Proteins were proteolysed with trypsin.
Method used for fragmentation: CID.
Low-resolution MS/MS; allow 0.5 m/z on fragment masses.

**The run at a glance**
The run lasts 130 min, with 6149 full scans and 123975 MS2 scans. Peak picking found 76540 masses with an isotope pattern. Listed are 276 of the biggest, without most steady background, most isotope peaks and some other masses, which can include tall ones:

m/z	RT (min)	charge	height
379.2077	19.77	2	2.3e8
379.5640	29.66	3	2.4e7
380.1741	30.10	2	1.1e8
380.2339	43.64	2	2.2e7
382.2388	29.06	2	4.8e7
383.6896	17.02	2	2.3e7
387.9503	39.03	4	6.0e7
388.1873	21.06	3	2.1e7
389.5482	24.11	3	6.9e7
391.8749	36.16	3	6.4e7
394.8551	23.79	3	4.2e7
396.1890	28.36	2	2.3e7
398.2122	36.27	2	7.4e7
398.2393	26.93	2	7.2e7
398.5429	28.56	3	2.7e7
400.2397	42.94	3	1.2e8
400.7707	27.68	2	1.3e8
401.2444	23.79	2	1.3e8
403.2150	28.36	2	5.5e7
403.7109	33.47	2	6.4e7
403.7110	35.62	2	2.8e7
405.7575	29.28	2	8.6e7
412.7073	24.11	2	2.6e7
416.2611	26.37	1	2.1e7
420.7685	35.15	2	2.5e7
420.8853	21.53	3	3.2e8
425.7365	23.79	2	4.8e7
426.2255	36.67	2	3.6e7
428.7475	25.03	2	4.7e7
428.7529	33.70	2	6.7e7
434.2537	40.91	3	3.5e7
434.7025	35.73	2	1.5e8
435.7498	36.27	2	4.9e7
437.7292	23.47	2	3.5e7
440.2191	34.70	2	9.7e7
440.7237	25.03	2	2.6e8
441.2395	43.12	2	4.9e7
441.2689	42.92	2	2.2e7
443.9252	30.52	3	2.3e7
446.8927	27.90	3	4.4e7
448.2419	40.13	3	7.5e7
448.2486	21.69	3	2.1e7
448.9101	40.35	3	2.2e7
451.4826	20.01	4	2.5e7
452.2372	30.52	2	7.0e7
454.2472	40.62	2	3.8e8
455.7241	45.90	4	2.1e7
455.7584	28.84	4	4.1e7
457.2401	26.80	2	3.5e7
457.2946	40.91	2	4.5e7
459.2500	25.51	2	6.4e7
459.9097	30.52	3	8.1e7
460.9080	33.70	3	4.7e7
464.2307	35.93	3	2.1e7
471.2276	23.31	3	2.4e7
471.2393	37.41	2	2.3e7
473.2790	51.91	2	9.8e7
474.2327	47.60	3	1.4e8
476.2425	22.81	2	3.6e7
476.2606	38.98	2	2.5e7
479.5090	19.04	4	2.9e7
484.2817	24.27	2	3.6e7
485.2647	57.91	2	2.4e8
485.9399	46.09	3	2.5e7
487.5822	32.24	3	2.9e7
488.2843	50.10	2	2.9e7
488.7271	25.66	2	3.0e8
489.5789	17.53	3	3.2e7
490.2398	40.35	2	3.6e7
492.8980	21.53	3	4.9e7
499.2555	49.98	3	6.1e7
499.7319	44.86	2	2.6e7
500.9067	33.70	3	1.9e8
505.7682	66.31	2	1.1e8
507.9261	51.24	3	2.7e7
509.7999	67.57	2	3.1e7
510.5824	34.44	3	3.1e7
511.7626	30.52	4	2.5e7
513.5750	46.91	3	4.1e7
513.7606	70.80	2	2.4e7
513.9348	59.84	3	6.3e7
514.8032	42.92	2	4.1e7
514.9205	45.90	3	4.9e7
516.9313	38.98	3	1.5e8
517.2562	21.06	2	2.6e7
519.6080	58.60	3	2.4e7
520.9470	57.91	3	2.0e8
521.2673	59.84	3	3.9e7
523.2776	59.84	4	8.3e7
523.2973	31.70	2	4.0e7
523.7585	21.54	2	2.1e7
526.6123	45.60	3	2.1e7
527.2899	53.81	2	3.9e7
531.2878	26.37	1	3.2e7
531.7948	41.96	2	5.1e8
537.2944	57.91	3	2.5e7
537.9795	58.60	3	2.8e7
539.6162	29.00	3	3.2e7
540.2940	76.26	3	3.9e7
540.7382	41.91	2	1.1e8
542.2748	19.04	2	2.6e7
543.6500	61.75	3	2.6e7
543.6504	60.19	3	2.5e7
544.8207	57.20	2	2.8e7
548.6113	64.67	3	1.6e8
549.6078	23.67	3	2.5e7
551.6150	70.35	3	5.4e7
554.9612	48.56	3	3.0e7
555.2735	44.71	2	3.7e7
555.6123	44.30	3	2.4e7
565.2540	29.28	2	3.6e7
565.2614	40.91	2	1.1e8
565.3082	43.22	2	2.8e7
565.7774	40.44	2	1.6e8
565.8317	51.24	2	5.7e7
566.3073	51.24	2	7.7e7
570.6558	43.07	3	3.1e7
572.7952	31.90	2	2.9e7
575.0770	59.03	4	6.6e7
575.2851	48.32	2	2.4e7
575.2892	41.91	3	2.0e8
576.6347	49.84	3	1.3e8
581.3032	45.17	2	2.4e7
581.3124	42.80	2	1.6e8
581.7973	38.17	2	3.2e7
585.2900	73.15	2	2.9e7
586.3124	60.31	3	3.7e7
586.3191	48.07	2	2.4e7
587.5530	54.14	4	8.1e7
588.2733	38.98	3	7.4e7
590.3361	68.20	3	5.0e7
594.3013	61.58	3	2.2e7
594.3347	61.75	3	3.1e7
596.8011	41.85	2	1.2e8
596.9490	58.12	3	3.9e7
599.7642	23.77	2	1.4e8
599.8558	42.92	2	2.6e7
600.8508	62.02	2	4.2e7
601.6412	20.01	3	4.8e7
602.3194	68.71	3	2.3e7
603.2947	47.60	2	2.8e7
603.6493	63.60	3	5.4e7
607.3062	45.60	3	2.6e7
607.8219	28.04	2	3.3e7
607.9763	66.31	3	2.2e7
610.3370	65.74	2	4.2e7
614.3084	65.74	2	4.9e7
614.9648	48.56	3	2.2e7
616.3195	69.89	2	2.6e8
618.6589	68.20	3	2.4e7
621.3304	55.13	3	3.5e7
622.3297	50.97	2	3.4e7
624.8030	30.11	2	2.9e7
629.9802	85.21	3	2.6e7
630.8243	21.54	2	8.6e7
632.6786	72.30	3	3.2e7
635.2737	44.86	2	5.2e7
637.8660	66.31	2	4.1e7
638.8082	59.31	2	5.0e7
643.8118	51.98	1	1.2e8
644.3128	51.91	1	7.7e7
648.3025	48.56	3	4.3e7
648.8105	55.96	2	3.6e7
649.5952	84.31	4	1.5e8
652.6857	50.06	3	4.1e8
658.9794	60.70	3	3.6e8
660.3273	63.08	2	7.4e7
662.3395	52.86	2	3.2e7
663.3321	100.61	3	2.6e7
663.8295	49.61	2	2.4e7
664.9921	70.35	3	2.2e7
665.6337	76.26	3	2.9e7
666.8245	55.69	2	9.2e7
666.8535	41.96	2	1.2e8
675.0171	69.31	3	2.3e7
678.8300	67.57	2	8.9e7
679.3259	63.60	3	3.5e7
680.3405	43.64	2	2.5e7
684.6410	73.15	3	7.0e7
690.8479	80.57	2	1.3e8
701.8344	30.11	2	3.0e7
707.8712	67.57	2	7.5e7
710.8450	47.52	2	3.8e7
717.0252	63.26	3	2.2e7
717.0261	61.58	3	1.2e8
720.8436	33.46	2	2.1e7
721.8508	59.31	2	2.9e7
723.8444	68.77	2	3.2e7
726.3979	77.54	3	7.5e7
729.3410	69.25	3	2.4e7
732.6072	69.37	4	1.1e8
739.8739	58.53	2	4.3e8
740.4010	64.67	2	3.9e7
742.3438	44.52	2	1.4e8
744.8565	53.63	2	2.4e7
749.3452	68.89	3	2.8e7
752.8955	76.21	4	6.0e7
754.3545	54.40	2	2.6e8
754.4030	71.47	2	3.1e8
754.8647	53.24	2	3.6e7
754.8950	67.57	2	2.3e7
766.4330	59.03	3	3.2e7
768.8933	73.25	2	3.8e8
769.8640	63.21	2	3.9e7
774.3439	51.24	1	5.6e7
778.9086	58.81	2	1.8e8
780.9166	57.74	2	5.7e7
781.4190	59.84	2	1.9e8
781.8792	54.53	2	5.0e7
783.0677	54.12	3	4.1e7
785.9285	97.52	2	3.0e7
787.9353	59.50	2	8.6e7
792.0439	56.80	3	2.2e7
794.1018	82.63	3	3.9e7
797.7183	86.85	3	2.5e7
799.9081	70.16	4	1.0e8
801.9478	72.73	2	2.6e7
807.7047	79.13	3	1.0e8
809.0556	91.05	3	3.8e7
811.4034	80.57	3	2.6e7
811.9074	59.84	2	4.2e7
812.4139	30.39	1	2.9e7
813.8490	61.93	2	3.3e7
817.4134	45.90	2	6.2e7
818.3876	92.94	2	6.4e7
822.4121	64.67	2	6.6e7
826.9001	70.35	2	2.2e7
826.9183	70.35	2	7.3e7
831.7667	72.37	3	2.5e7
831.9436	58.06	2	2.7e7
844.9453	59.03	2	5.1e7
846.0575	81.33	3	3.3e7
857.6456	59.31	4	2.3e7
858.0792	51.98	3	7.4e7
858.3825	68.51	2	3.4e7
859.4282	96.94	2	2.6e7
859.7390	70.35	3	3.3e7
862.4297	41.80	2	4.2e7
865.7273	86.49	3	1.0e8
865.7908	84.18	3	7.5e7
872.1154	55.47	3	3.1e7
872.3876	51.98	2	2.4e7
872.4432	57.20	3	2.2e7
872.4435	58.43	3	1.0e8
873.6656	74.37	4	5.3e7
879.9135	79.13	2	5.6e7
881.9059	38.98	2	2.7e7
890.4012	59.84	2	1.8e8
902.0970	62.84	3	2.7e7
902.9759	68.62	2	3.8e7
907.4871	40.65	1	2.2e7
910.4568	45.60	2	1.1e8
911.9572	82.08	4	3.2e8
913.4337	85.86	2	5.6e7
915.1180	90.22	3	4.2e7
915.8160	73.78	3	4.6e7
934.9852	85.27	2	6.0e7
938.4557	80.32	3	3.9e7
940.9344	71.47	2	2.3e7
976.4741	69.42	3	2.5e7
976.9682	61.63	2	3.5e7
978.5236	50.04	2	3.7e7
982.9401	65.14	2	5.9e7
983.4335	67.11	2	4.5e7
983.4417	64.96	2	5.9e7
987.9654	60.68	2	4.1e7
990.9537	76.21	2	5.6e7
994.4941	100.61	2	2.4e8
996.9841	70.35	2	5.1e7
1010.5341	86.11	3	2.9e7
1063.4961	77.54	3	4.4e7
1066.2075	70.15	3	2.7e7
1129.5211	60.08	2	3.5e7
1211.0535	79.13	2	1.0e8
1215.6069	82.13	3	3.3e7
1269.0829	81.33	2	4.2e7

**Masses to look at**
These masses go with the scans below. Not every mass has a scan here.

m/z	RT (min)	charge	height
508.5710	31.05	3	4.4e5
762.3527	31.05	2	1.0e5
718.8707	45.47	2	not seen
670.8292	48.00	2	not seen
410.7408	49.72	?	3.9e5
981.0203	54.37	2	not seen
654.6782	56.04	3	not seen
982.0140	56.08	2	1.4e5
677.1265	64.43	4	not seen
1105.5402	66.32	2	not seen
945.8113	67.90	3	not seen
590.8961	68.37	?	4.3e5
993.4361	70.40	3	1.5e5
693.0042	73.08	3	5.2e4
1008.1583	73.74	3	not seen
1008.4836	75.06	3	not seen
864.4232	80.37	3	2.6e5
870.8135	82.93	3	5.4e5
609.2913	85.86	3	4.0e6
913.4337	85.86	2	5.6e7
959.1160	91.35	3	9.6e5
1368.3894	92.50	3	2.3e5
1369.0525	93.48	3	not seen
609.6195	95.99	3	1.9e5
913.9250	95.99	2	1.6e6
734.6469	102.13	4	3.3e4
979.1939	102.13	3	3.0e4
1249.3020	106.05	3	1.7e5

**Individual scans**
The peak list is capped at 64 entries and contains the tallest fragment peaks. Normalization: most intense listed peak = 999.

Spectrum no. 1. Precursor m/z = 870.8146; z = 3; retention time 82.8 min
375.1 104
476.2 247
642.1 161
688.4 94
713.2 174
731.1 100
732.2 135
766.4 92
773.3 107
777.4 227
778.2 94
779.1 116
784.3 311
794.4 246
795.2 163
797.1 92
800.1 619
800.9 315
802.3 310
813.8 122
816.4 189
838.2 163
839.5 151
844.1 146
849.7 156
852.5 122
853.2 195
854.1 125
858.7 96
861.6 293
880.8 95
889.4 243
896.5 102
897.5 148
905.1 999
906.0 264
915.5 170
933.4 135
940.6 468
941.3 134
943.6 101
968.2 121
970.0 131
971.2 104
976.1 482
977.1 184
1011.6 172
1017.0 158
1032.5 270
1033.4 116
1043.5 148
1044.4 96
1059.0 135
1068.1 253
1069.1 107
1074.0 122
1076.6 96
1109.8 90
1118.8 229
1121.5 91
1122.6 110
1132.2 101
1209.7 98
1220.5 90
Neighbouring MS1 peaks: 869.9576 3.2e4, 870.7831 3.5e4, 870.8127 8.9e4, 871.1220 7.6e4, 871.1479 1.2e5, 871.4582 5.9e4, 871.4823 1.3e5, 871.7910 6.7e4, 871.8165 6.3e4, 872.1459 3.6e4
Fragment assignments:
375.1	y3 +SLR
688.4	y6 +VLT
816.4	y7 +Q
915.5	y8 +V
1043.5	y9 +Q
777.4	y14++
861.6	y16++ +PA
905.1	y17++ +S
940.6	y18++ +A
976.1	y19++ +A
1032.5	y20++ +L
802.3	b9
889.4	b10 +S
1011.6	b21++
1118.8	b23++ +LT
897.5	y8-H2O
839.5	b18-H2O++
476.2	b5 or y4
784.3	b17++ or b9-H2O
1059.0	b22-H2O++ or y21-H2O++
1068.1	y21++ or b22++
1044.4	y9 13C
Top candidate: TMATAALAASPAPVSNLQVQVLTSLR
How sure: 90%

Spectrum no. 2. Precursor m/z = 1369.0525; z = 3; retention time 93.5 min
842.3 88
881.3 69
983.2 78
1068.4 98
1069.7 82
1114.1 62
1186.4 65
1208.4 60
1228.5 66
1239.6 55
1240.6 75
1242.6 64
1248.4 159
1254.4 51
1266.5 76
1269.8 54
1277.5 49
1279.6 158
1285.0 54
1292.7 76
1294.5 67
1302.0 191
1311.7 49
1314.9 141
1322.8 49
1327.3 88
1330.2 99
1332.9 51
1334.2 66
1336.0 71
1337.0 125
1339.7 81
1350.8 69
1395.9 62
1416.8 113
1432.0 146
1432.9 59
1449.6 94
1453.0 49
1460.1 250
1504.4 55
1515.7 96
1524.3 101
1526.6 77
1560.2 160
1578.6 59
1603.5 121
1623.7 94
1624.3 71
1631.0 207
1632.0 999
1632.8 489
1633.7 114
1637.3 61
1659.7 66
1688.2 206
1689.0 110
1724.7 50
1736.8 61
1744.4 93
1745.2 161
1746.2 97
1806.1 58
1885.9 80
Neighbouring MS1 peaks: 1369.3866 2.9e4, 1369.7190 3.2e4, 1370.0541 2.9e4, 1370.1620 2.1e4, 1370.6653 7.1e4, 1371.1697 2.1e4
Fragment assignments:
1240.6	y11
1339.7	y12 +V
1453.0	y13 +I
1068.4	y20++
1239.6	y23++ +EDV
1432.0	y27++
1460.1	y28++ +G
1524.3	y29++ +Q
1560.2	y30++ +A
1603.5	y31++ +S
1632.0	y32++ +G
1745.2	y34++ +LI
1248.4	y37+++ +GPV
842.3	b8
1242.6	b13
1322.8	y12-NH3
1885.9	b37-NH3++ or b37-H2O++
Top candidate: SFQGPVLIGSAQGGVN(deam)IEDVAAENPEAIVKEPIDIVEGIK via the M+1 peak
How sure: 55%
Alternative assignments: SFQGPVLIGSAQGGVNIEDVAAEN(deam)PEAIVKEPIDIVEGIK via the M+1 peak (confidence 25%)

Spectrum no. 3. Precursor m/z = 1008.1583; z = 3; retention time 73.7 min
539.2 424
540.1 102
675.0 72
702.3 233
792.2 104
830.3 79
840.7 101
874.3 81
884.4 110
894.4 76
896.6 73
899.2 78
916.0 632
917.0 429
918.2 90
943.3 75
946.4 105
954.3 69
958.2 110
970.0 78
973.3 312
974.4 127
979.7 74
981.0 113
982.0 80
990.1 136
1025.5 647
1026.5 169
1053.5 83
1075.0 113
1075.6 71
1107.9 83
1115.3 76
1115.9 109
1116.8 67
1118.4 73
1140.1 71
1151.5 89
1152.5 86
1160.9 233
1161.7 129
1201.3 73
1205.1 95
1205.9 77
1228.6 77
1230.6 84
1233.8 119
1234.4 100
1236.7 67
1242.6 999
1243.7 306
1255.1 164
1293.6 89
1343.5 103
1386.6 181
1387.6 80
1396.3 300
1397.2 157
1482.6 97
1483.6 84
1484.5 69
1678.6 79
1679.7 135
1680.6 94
Fragment assignments:
539.2	y5
702.3	y6 +Y
830.3	y7 +Q
1151.5	y10 +SFS
884.4	y15++
1025.5	y18++ +PGK
1075.0	y19++ +V
1205.1	y21++ +EM
1255.1	y22++ +V
874.3	b9
973.3	b10 +V
1053.5	b20++
1160.9	b22++ +SQ
1242.6	b23++ +Y
1396.3	b26++ +PPL
540.1	y5 13C
974.4	b10 13C
Top candidate: SGDAAIVEMVPGKPMC(cam)VESFSQYPPLGR
How sure: 99%

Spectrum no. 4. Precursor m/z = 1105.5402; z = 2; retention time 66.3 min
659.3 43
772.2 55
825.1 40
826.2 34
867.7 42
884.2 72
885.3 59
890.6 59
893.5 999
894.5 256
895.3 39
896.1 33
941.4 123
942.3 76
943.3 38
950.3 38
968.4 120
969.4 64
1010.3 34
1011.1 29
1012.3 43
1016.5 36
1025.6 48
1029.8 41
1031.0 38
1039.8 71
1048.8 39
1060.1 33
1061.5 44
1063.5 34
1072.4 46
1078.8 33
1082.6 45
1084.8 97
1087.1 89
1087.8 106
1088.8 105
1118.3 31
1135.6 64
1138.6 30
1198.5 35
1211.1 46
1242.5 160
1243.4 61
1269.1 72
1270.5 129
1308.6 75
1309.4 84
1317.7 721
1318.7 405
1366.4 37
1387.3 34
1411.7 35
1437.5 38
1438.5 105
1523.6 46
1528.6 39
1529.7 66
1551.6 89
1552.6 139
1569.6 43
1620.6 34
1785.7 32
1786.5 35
Fragment assignments:
659.3	y5
772.2	y6 +I
968.4	y8 +PV
1198.5	y10 +TE
941.4	b7
1012.3	b8 +A
1242.5	b10 +TE
1438.5	b12 +PV
1551.6	b13 +I
1785.7	b15 +SF
893.5	b15++
1529.7	y13-H2O
1620.6	b14-H2O
942.3	b7 13C
969.4	y8 13C
1243.4	b10 13C
Top candidate: RLETYYN(deam)ATEPVISFYDK
How sure: 45%

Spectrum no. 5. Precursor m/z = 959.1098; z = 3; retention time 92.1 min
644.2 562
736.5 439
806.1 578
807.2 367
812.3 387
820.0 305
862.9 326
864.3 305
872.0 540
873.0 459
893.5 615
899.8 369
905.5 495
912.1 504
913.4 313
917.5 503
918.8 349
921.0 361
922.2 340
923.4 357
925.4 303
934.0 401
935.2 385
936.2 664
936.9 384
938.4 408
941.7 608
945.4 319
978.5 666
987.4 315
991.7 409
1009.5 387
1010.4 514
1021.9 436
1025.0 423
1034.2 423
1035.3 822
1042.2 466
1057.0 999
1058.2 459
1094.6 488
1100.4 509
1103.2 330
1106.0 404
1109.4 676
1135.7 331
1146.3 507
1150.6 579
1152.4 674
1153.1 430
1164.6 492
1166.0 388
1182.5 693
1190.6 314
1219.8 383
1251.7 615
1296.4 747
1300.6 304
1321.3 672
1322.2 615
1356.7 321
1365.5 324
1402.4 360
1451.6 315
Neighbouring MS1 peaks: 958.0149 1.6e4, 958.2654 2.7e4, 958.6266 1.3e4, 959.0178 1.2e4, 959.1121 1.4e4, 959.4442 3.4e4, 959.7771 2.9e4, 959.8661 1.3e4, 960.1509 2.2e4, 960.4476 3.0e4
Fragment assignments:
807.2	y7
936.2	y8 +E
1035.3	y9 +V
1182.5	y10 +F
1296.4	y11 +N
1152.4	b9
1451.6	b11 +IW
921.0	b14++ +QNF
1365.5	b22++
Top candidate: IMKPQDFEYIWQNFVEQ(deam)EEGESK
How sure: 80%

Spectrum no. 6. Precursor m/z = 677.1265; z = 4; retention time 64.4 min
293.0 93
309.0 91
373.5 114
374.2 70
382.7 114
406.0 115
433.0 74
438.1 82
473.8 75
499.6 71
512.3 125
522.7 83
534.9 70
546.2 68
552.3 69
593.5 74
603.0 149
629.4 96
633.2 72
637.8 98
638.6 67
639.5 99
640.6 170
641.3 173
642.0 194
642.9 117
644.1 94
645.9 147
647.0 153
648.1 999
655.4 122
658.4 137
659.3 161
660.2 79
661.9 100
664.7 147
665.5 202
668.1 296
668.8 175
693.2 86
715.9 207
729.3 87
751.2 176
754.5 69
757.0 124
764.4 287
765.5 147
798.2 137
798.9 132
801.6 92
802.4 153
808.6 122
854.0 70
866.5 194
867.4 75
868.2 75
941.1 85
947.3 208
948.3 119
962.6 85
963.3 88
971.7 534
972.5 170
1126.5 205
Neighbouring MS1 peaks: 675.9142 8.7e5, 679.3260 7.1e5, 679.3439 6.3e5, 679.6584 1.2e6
Fragment assignments:
629.4	y5
715.9	y12++
802.4	y14++ +TA
866.5	y15++ +E
971.7	y17++ +PL
648.1	y17+++
757.0	y21+++
764.4	b8
382.7	b8++
552.3	b11++ +PLE
603.0	b12++ +T
765.5	b8 13C
Top candidate: KLPVPASAPLETASFDLPIEQKEPK
How sure: 90%

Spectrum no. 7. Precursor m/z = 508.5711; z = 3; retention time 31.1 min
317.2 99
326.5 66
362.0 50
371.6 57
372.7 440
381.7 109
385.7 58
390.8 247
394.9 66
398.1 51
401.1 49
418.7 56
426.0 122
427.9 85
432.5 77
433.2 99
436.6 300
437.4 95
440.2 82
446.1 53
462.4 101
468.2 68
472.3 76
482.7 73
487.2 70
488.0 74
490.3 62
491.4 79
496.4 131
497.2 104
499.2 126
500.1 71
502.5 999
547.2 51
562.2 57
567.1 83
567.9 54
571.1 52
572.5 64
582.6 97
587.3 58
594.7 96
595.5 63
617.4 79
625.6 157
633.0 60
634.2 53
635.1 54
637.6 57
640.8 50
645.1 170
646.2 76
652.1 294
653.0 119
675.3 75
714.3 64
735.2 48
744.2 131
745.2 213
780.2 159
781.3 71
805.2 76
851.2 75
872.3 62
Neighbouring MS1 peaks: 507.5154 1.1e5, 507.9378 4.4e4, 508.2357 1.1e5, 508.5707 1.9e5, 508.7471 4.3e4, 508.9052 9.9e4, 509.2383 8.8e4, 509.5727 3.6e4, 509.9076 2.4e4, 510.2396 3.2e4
Fragment assignments:
652.1	y5
780.2	y6 +Q
390.8	y6++
440.2	y7++ +V
645.1	b5
744.2	b6 +V
372.7	b6++
872.3	b7 +Q
436.6	b7++
567.1	b9++ +FN
488.0	y4-NH3
635.1	y5-NH3
381.7	y6-H2O++
502.5	precursor-H2O+++
646.2	b5 13C
653.0	y5 13C
781.3	y6 13C
Top candidate: RNNEMVQFNTDR
How sure: 98%

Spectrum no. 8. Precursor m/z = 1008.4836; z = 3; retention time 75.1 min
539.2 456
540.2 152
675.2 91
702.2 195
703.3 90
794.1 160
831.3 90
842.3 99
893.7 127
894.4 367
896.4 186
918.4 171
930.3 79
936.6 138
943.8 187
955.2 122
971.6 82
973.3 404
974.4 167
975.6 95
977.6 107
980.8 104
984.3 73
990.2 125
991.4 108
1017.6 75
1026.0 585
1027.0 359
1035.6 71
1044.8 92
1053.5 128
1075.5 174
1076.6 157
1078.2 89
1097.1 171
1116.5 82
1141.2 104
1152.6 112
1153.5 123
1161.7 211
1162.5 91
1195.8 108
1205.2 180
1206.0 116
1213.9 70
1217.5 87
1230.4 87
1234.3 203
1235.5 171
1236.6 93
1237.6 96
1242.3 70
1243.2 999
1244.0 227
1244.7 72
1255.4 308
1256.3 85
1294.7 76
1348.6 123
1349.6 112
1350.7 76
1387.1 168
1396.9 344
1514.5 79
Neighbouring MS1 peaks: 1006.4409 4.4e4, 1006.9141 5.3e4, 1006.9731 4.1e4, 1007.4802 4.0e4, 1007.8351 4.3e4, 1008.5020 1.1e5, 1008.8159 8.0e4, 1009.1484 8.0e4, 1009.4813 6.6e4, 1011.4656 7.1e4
Relative to scan 3, this peptide measures about 0.98 Da heavier. Shared peaks include that scan's b10, b20++, y5, y6 and y18++.
Fragment assignments:
539.2	y5
702.2	y6 +Y
831.3	y7 +Q(deam)
918.4	y8 +S
977.6	y17++
1026.0	y18++ +P
1075.5	y19++ +V
1141.2	y20++ +M
973.3	b10
936.6	b18++
1053.5	b20++ +SF
1097.1	b21++ +S
1161.7	b22++ +Q(deam)
1243.2	b23++ +Y
1396.9	b26++ +PPL
1237.6	b13-H2O
1152.6	b22-H2O++ or y10
1255.4	y22++ or b13
540.2	y5 13C
703.3	y6 13C
974.4	b10 13C
Top candidate: SGDAAIVEMVPGKPMC(cam)VESFSQ(deam)YPPLGR
How sure: 90%

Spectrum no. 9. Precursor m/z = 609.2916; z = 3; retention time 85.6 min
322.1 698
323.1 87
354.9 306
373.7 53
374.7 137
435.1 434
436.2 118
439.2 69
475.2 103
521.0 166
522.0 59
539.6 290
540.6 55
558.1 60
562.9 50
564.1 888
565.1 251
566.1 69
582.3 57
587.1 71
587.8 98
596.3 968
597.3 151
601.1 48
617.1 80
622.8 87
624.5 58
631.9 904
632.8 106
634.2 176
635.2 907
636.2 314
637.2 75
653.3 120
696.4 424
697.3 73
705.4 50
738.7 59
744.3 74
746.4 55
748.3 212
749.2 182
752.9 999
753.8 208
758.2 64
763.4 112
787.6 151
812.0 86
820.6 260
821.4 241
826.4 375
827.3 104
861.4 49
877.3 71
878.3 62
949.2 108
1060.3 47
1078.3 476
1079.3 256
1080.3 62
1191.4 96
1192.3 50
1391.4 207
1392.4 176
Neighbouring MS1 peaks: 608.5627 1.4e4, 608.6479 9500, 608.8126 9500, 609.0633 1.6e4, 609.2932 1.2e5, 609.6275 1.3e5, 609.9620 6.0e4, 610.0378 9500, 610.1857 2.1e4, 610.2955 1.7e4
Fragment assignments:
322.1	y2 +FR
435.1	y3 +I
564.1	y4 +E
635.2	y5 +A
748.3	y6 +L
374.7	y6++
877.3	y7 +E
439.2	y7++
653.3	y11++
763.4	y13++ +GY
820.6	y14++ +D
521.0	b5
634.2	b6 +I
949.2	b9 +DAE
475.2	b9++
1078.3	b10 +E
1191.4	b11 +L
596.3	b11++
631.9	b12++ +A
1391.4	b13 +E
696.4	b13++
752.9	b14++ +I
826.4	b15++ +F
812.0	y14-H2O++
622.8	b12-H2O++
539.6	b10++ or y9++
617.1	b6-NH3 or y5-H2O
436.2	y3 13C
522.0	b5 13C
565.1	y4 13C
636.2	y5 13C
1079.3	b10 13C
1192.3	b11 13C
1392.4	b13 13C
Top candidate: NADGYIDAEELAEIFR
How sure: 99%

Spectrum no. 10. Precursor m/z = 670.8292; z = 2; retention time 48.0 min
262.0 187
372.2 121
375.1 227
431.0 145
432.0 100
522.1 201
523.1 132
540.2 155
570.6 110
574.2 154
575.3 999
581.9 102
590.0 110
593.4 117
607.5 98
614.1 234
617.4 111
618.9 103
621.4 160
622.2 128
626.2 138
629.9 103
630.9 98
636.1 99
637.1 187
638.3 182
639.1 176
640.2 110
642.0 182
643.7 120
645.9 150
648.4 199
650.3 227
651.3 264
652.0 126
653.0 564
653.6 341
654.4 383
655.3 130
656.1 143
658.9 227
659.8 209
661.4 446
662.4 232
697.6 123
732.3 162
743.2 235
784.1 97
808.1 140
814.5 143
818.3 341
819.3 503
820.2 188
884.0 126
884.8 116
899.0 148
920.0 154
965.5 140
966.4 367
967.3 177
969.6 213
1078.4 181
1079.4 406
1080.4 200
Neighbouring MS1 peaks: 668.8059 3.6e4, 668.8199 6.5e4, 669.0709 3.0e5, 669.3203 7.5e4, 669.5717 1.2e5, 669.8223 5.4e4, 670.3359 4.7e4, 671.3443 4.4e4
Fragment assignments:
574.2	y6
732.3	y8 +GT
819.3	y9 +S
966.4	y10 +F
1079.4	y11 +L
540.2	y11++
262.0	b2 +NM(ox)
375.1	b3 +L
522.1	b4 +F
661.4	precursor-H2O++
820.2	y9 13C
967.3	y10 13C
1080.4	y11 13C
Top candidate: NM(ox)LFSGTN(deam)IAAGK
How sure: 90%

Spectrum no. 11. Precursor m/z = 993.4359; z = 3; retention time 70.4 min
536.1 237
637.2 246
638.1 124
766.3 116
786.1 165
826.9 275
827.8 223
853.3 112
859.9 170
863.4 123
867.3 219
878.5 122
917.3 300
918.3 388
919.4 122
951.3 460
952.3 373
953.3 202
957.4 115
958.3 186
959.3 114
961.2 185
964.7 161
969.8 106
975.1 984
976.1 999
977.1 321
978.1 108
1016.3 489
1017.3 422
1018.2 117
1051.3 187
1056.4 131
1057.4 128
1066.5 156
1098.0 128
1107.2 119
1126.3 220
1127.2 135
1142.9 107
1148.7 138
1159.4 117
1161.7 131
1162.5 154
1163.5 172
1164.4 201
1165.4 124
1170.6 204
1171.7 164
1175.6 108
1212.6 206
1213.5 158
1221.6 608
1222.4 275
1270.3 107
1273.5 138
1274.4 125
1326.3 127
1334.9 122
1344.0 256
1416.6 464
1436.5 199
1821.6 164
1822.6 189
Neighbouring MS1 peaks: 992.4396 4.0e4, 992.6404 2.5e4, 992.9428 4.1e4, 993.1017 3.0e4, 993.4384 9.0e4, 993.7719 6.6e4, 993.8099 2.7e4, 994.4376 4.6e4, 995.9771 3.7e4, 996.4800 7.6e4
Fragment assignments:
637.2	y5
766.3	y6 +E
867.3	y7 +T
1126.3	y9 +MQ
1273.5	y10 +F
1436.5	y11 +Y
961.2	y15++
1148.7	y18++ +ENM
1344.0	y21++ +EDF
1056.4	b16++
1107.2	b17++ +T
1416.6	b22++
1098.0	b17-H2O++
1162.5	b18-H2O++
536.1	y4 or b4
853.3	b13++ or y20+++
918.3	b14-H2O++ or b14-NH3++
1221.6	b19++ or y19++
1334.9	b21++ or y21-H2O++
638.1	y5 13C
1127.2	y9 13C
1274.4	y10 13C
Top candidate: YQEDFENMKDQ(deam)IYFMQTETPEYK
How sure: 60%
Alternative assignments: YQEDFEN(deam)MKDQIYFMQTETPEYK (confidence 10%); YQEDFENMKDQIYFMQTETPEYK via the M+1 peak (confidence 10%)

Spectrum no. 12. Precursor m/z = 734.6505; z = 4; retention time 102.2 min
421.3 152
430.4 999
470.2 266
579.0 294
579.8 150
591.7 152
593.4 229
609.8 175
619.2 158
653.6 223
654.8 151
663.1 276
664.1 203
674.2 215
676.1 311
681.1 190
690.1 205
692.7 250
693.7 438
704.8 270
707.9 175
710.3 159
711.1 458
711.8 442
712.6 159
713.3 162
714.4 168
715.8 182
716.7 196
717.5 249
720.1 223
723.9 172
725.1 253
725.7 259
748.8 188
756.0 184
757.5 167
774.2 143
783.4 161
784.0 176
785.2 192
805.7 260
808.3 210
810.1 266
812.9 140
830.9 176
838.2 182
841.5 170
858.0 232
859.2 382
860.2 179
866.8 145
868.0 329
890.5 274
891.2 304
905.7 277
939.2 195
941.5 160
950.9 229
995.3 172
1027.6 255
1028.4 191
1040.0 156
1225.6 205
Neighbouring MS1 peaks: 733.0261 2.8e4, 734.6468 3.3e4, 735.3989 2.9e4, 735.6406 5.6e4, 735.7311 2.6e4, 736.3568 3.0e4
Fragment assignments:
859.2	y8
430.4	y8++
579.0	y11++ +EPA
805.7	y15++
905.7	y17++ +VT
1225.6	b12
890.5	b17++
711.8	b14-H2O++
1027.6	y10 or b10
860.2	y8 13C
Top candidate: FAPAEQVQGVVVTLLNLEPAPGFTANPR
How sure: 90%

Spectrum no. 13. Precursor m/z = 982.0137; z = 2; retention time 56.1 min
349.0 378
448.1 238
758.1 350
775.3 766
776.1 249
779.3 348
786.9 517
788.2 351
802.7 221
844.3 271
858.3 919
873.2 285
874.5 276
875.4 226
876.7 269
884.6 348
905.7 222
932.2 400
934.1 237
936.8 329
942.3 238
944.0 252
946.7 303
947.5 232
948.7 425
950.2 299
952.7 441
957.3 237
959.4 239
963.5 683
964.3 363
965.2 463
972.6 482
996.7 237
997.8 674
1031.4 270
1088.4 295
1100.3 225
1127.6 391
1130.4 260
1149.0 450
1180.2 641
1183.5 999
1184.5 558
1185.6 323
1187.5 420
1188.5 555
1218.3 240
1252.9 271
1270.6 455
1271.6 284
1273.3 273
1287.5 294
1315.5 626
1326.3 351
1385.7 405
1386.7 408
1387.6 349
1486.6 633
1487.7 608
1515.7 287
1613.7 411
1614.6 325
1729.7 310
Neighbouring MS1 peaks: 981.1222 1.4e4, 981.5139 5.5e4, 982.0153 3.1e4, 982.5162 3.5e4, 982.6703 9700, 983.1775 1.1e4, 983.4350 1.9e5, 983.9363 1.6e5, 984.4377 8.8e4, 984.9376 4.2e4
Fragment assignments:
448.1	y4
775.3	y7 +QAQ
1183.5	y11
1270.6	y12 +S
1385.7	y13 +D
1486.6	y14 +T
779.3	b7
1088.4	b10 +PVL
1187.5	b11 +V
1315.5	b12 +Q
1386.7	b13 +A
1613.7	b15 +QV
858.3	b8-H2O
957.3	b9-H2O
1287.5	a12
349.0	y3 or a3
972.6	precursor-H2O++
776.1	y7 13C
1184.5	y11 13C
1271.6	y12 13C
1387.6	b13 13C
1487.7	y14 13C
1614.6	b15 13C
Top candidate: FTQVTDSPVLVQAQVN(deam)SK via the M+1 peak
How sure: 70%
Alternative assignments: FTQVTDSPVLVQAQ(deam)VNSK via the M+1 peak (confidence 20%)

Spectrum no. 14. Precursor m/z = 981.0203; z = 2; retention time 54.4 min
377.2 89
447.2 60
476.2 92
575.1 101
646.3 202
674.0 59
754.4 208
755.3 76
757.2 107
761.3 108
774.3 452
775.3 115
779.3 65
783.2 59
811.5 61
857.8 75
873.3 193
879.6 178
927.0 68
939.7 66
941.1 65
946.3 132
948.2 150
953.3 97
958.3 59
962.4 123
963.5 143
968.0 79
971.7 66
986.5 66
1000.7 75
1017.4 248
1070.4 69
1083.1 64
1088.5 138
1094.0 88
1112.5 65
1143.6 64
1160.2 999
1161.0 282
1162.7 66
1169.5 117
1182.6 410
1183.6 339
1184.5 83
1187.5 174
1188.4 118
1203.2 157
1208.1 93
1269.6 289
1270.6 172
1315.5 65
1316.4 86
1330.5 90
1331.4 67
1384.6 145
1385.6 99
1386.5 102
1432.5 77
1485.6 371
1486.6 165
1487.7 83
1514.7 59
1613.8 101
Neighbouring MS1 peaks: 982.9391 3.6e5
Fragment assignments:
447.2	y4
575.1	y5 +Q
646.3	y6 +A
774.3	y7 +Q
873.3	y8 +V
986.5	y9 +L
1182.6	y11 +PV
1269.6	y12 +S
1384.6	y13 +D
1485.6	y14 +T
377.2	b3 +FTQ
476.2	b4 +V
779.3	b7 +TDS
1088.5	b10 +PVL
1187.5	b11 +V
1315.5	b12 +Q
1386.5	b13 +A
1514.7	b14 +Q
1613.8	b15 +V
757.2	y7-NH3
761.3	b7-H2O
958.3	b9-NH3
1070.4	b10-H2O
1169.5	b11-H2O
775.3	y7 13C
1183.6	y11 13C
1188.4	b11 13C
1270.6	y12 13C
1385.6	y13 13C
1486.6	y14 13C
Top candidate: FTQVTDSPVLVQAQVNSK
How sure: 99%

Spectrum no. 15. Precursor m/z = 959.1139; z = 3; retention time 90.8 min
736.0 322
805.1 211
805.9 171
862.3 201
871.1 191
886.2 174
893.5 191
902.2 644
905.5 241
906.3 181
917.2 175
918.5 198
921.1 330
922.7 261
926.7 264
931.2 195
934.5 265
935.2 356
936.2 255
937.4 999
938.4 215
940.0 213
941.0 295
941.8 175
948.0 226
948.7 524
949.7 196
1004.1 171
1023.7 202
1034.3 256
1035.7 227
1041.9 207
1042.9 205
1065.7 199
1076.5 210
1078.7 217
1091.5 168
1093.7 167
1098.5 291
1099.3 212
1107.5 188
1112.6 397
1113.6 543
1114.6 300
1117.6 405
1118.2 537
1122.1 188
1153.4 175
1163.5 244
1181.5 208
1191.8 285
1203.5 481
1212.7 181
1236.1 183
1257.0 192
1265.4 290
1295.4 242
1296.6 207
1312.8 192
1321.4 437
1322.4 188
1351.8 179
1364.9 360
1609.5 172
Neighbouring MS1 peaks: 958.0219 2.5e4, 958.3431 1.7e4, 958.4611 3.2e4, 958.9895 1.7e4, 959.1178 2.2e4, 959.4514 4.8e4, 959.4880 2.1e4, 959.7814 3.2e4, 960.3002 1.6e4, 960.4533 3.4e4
Fragment assignments:
935.2	y8
1034.3	y9 +V
1181.5	y10 +F
1295.4	y11 +N
1609.5	y13 +WQ
805.1	y13++
1265.4	b10
1321.4	b21++
1364.9	b22++ +S
917.2	y8-H2O
921.1	b14++ or y22+++
936.2	y8 13C
1296.6	y11 13C
Top candidate: IMKPQDFEYIWQNFVEQEEGESK via the M+1 peak
How sure: 75%
Alternative assignments: IMKPQDFEYIWQN(deam)FVEQEEGESK (confidence 5%)

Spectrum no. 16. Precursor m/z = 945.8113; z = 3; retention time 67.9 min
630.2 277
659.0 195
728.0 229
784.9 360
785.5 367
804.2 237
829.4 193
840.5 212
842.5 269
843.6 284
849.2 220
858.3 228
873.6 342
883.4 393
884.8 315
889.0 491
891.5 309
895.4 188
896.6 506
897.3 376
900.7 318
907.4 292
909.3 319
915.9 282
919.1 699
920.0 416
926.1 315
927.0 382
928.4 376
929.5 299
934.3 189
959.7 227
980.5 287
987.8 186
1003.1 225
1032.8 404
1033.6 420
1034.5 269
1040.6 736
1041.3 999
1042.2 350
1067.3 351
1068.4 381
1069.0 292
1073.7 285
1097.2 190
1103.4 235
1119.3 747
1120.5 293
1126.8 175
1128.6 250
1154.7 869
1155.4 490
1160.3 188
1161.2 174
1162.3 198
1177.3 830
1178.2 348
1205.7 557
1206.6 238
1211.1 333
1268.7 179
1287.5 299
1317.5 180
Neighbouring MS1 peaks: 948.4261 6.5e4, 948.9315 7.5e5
Fragment assignments:
630.2	y5
842.5	y7 +PD
909.3	y15++
959.7	y16++ +T
1068.4	y18++ +AF
1119.3	y19++ +T
1154.7	y20++ +A
1211.1	y21++ +L
889.0	y23+++ +EN
Top candidate: AVENLATAFTILHHPEFTPDQPTER via the M+1 peak
How sure: 80%
Alternative assignments: AVEN(deam)LATAFTILHHPEFTPDQPTER (confidence 5%)

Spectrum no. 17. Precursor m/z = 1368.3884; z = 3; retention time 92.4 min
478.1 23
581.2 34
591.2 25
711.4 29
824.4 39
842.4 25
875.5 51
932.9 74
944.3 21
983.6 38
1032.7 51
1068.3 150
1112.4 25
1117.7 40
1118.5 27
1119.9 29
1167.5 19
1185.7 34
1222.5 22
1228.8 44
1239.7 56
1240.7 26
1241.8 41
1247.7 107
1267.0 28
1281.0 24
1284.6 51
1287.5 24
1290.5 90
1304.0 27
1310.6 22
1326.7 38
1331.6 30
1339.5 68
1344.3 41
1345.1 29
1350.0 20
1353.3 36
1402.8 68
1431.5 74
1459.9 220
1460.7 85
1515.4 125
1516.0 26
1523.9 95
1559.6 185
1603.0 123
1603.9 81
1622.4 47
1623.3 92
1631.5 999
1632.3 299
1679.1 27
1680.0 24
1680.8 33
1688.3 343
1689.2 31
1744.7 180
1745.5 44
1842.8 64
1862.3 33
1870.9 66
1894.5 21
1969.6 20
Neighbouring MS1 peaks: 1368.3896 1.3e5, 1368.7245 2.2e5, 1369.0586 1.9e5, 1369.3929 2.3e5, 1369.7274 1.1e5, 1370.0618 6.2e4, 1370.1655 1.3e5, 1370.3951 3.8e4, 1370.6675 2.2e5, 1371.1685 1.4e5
Fragment assignments:
983.6	y9
875.5	y16++
1032.7	y19++ +AEN
1068.3	y20++ +A
1117.7	y21++ +V
1239.7	y23++ +ED
1353.3	y25++ +NI
1402.8	y26++ +V
1431.5	y27++ +G
1459.9	y28++ +G
1559.6	y30++ +AQ
1603.0	y31++ +S
1631.5	y32++ +G
1688.3	y33++ +I
1744.7	y34++ +L
1870.9	y37++ +GPV
1247.7	y37+++
842.4	b8
1185.7	b12
1344.3	y25-H2O++
1622.4	y32-H2O++
711.4	b7-H2O
824.4	b8-H2O
1167.5	b12-H2O
1290.5	b26++ or y38+++
1523.9	y14 or y29++
Top candidate: SFQGPVLIGSAQGGVNIEDVAAENPEAIVKEPIDIVEGIK
How sure: 99%

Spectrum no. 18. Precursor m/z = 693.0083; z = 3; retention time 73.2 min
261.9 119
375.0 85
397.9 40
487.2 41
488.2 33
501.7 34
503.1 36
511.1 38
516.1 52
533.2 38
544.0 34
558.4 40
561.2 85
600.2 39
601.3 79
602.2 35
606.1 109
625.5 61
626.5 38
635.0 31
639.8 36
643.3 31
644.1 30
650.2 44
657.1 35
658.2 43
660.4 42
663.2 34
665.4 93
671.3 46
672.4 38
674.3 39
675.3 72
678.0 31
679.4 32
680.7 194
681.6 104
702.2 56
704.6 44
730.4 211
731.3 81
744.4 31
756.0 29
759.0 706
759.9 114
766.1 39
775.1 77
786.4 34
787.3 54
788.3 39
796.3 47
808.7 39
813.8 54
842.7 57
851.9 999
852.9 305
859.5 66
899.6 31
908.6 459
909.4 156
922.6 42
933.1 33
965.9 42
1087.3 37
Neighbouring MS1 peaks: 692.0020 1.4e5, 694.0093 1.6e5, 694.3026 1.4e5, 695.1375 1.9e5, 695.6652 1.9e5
Fragment assignments:
501.7	y10++
730.4	y15++
759.0	y16++ +G
851.9	y17++ +W
908.6	y18++ +I
606.1	y18+++
261.9	b2 +FN
375.0	b3 +I
561.2	b4 +W
675.3	b6 +GG
Top candidate: FNIWGGSLSLGHPFGATGCR
How sure: 99%

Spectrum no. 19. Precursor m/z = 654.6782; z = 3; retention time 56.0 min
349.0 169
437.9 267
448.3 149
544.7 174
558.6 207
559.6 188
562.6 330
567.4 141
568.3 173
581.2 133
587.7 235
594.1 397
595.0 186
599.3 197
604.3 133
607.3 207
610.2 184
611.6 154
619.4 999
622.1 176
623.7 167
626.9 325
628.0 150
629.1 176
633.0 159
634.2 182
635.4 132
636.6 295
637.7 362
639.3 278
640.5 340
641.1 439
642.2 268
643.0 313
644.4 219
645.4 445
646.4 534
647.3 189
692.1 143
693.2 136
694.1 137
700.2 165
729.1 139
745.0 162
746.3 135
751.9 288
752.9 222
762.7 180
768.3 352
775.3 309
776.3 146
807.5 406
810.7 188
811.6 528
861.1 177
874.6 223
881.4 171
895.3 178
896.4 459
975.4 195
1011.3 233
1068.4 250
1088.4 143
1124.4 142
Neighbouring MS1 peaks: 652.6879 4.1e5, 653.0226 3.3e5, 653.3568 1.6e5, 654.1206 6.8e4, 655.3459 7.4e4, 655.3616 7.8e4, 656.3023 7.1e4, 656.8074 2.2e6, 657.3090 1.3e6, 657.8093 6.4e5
Fragment assignments:
349.0	y3 +N(deam)SK
448.3	y4 +V
775.3	y7 +QAQ
874.6	y8 +V
437.9	y8++
975.4	b9
1088.4	b10 +L
544.7	b10++
594.1	b11++ +V
694.1	b13++ +QA
807.5	b15++ +QV
776.3	y7 13C
Top candidate: FTQVTDSPVLVQAQVN(deam)SK
How sure: 45%

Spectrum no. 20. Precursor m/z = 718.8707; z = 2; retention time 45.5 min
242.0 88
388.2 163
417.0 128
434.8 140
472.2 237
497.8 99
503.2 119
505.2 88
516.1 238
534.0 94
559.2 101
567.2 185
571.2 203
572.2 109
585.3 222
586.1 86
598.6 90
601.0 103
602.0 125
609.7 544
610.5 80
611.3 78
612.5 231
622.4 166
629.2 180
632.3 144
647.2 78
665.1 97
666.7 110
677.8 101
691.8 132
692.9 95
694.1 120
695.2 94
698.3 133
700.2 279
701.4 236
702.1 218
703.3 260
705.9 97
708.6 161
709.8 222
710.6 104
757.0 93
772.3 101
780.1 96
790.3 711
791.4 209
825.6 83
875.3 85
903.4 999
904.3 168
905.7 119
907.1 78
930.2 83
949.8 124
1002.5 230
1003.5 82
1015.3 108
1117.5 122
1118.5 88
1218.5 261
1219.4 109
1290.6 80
Fragment assignments:
388.2	y3 +IKK
503.2	y4 +D
632.3	y5 +E
703.3	y6 +A
790.3	y7 +S
903.4	y8 +L
1002.5	y9 +V
1117.5	y10 +D
559.2	y10++
1218.5	y11 +T
609.7	y11++
534.0	b5
647.2	b6 +L
1290.6	b12
772.3	y7-H2O
417.0	b4-H2O
516.1	b5-H2O
629.2	b6-H2O
709.8	precursor-H2O++
791.4	y7 13C
904.3	y8 13C
1003.5	y9 13C
1118.5	y10 13C
1219.4	y11 13C
Top candidate: SMTDVLSAEDIKK
How sure: 99%

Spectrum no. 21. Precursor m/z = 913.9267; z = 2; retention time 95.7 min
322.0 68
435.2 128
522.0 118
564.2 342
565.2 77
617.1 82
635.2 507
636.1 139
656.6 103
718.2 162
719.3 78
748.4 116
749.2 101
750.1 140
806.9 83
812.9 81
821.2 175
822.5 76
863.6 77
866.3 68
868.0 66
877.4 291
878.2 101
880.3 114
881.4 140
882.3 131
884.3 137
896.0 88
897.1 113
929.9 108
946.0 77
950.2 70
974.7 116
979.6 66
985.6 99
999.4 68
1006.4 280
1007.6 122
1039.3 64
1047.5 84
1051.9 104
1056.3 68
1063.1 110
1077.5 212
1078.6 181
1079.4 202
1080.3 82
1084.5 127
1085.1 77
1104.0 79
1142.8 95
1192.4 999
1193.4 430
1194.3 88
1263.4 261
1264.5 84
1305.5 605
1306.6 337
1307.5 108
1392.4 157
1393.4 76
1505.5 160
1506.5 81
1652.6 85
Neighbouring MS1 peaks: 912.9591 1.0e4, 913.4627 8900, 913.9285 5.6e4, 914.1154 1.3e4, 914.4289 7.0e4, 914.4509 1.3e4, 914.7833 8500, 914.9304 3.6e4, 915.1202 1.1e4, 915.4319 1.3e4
Against scan 9, this peptide measures about 0.99 Da heavier. Shared peaks include that scan's y2, y3, y4, y6 and y7.
Fragment assignments:
322.0	y2 +FR
435.2	y3 +I
564.2	y4 +E
748.4	y6 +LA
877.4	y7 +E
1006.4	y8 +E
1077.5	y9 +A
1305.5	y11 +ID
522.0	b5
750.1	b7 +ID
821.2	b8 +A
950.2	b9 +E
1079.4	b10 +E
1263.4	b12 +LA
1392.4	b13 +E
1505.5	b14 +I
1652.6	b15 +F
617.1	b6-H2O
635.2	y5 or b6
1192.4	y10 or b11
565.2	y4 13C
1078.6	y9 13C
1080.3	b10 13C
1264.5	b12 13C
1306.6	y11 13C
1393.4	b13 13C
1506.5	b14 13C
Top candidate: N(deam)ADGYIDAEELAEIFR
How sure: 95%

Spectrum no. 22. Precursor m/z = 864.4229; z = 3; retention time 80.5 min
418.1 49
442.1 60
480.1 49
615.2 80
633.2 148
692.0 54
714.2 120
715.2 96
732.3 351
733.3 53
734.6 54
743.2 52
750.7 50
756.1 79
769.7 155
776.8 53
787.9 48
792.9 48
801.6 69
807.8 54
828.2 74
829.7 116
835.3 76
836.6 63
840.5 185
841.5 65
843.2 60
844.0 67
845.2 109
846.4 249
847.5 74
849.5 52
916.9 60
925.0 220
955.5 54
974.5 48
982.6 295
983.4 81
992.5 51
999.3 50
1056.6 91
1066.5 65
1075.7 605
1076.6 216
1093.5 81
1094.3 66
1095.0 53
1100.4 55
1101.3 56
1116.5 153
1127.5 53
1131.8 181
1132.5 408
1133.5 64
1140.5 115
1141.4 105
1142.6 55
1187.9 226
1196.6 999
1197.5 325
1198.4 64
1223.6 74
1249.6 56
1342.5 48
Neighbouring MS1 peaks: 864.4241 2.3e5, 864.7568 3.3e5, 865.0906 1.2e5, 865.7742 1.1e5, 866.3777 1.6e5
Fragment assignments:
480.1	y4
1100.4	y9
615.2	y10++ +E
925.0	y15++
982.6	y16++ +D
1075.7	y17++ +W
1132.5	y18++ +L
1196.6	y19++ +E
442.1	b4
1249.6	b10
1056.6	b17++
Top candidate: AKELWDTLYQ(deam)LETDKFEFGEK
How sure: 90%

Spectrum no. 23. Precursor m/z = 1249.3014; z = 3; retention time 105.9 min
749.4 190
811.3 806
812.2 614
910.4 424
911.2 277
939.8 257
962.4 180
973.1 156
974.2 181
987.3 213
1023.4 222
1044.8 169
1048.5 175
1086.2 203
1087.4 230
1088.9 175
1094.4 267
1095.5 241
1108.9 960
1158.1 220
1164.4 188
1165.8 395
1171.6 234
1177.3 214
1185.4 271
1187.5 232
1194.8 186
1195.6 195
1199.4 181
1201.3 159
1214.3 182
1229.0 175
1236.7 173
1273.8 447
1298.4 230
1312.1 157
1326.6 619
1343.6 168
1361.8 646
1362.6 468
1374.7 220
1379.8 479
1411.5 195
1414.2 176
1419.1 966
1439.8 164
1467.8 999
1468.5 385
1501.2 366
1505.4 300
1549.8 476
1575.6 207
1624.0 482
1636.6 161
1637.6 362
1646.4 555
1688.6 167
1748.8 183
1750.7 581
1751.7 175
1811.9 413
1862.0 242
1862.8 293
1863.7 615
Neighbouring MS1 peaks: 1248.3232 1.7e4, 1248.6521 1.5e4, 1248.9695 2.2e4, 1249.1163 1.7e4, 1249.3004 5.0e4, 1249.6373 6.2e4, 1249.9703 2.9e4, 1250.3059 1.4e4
Fragment assignments:
811.3	y7
910.4	y8 +V
1023.4	y9 +I
1094.4	y10 +A
1505.4	y26++
1646.4	y29++ +PAL
1637.6	b14
1750.7	b15 +I
1863.7	b16 +I
1326.6	b23++
1419.1	b25++ +AI
1468.5	b26++ +V
1624.0	b29++ +DPV
1343.6	b12-H2O
1361.8	b24++ or b12
911.2	y8 13C
1751.7	b15 13C
Top candidate: VELLPALTDN(deam)YMYLIIDEDTQEAAIVDPVQPQK
How sure: 40%
Alternative assignments: VELLPALTDNYMYLIIDEDTQ(deam)EAAIVDPVQPQK (confidence 20%); VELLPALTDNYMYLIIDEDTQEAAIVDPVQPQK via the M+1 peak (confidence 20%)

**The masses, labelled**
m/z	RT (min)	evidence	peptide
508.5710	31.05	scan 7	RNNEMVQFNTDR
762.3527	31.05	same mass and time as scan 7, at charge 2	RNNEMVQFNTDR
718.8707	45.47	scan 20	SMTDVLSAEDIKK
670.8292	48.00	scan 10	NM(ox)LFSGTN(deam)IAAGK
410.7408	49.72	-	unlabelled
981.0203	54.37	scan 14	FTQVTDSPVLVQAQVNSK
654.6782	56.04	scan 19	FTQVTDSPVLVQAQVN(deam)SK (only a guess)
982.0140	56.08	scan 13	FTQVTDSPVLVQAQVN(deam)SK via the M+1 peak (uncertain)
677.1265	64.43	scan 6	KLPVPASAPLETASFDLPIEQKEPK
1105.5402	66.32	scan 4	RLETYYN(deam)ATEPVISFYDK (only a guess)
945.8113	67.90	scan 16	AVENLATAFTILHHPEFTPDQPTER via the M+1 peak (modification uncertain)
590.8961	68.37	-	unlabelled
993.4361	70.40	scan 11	YQEDFENMKDQ(deam)IYFMQTETPEYK (uncertain)
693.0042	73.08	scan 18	FNIWGGSLSLGHPFGATGCR
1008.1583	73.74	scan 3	SGDAAIVEMVPGKPMC(cam)VESFSQYPPLGR
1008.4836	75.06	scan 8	SGDAAIVEMVPGKPMC(cam)VESFSQ(deam)YPPLGR
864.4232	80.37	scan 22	AKELWDTLYQ(deam)LETDKFEFGEK
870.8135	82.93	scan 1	TMATAALAASPAPVSNLQVQVLTSLR
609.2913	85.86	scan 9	NADGYIDAEELAEIFR
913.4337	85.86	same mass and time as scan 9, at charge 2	NADGYIDAEELAEIFR
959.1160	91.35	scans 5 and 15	IMKPQDFEYIWQNFVEQ(deam)EEGESK (uncertain)
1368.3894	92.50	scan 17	SFQGPVLIGSAQGGVNIEDVAAENPEAIVKEPIDIVEGIK
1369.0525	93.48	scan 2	SFQGPVLIGSAQGGVN(deam)IEDVAAENPEAIVKEPIDIVEGIK via the M+1 peak (uncertain)
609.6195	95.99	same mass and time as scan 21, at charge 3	N(deam)ADGYIDAEELAEIFR
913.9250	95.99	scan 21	N(deam)ADGYIDAEELAEIFR
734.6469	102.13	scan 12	FAPAEQVQGVVVTLLNLEPAPGFTANPR
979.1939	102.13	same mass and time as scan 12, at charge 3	FAPAEQVQGVVVTLLNLEPAPGFTANPR
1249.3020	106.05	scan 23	VELLPALTDN(deam)YMYLIIDEDTQEAAIVDPVQPQK (only a guess)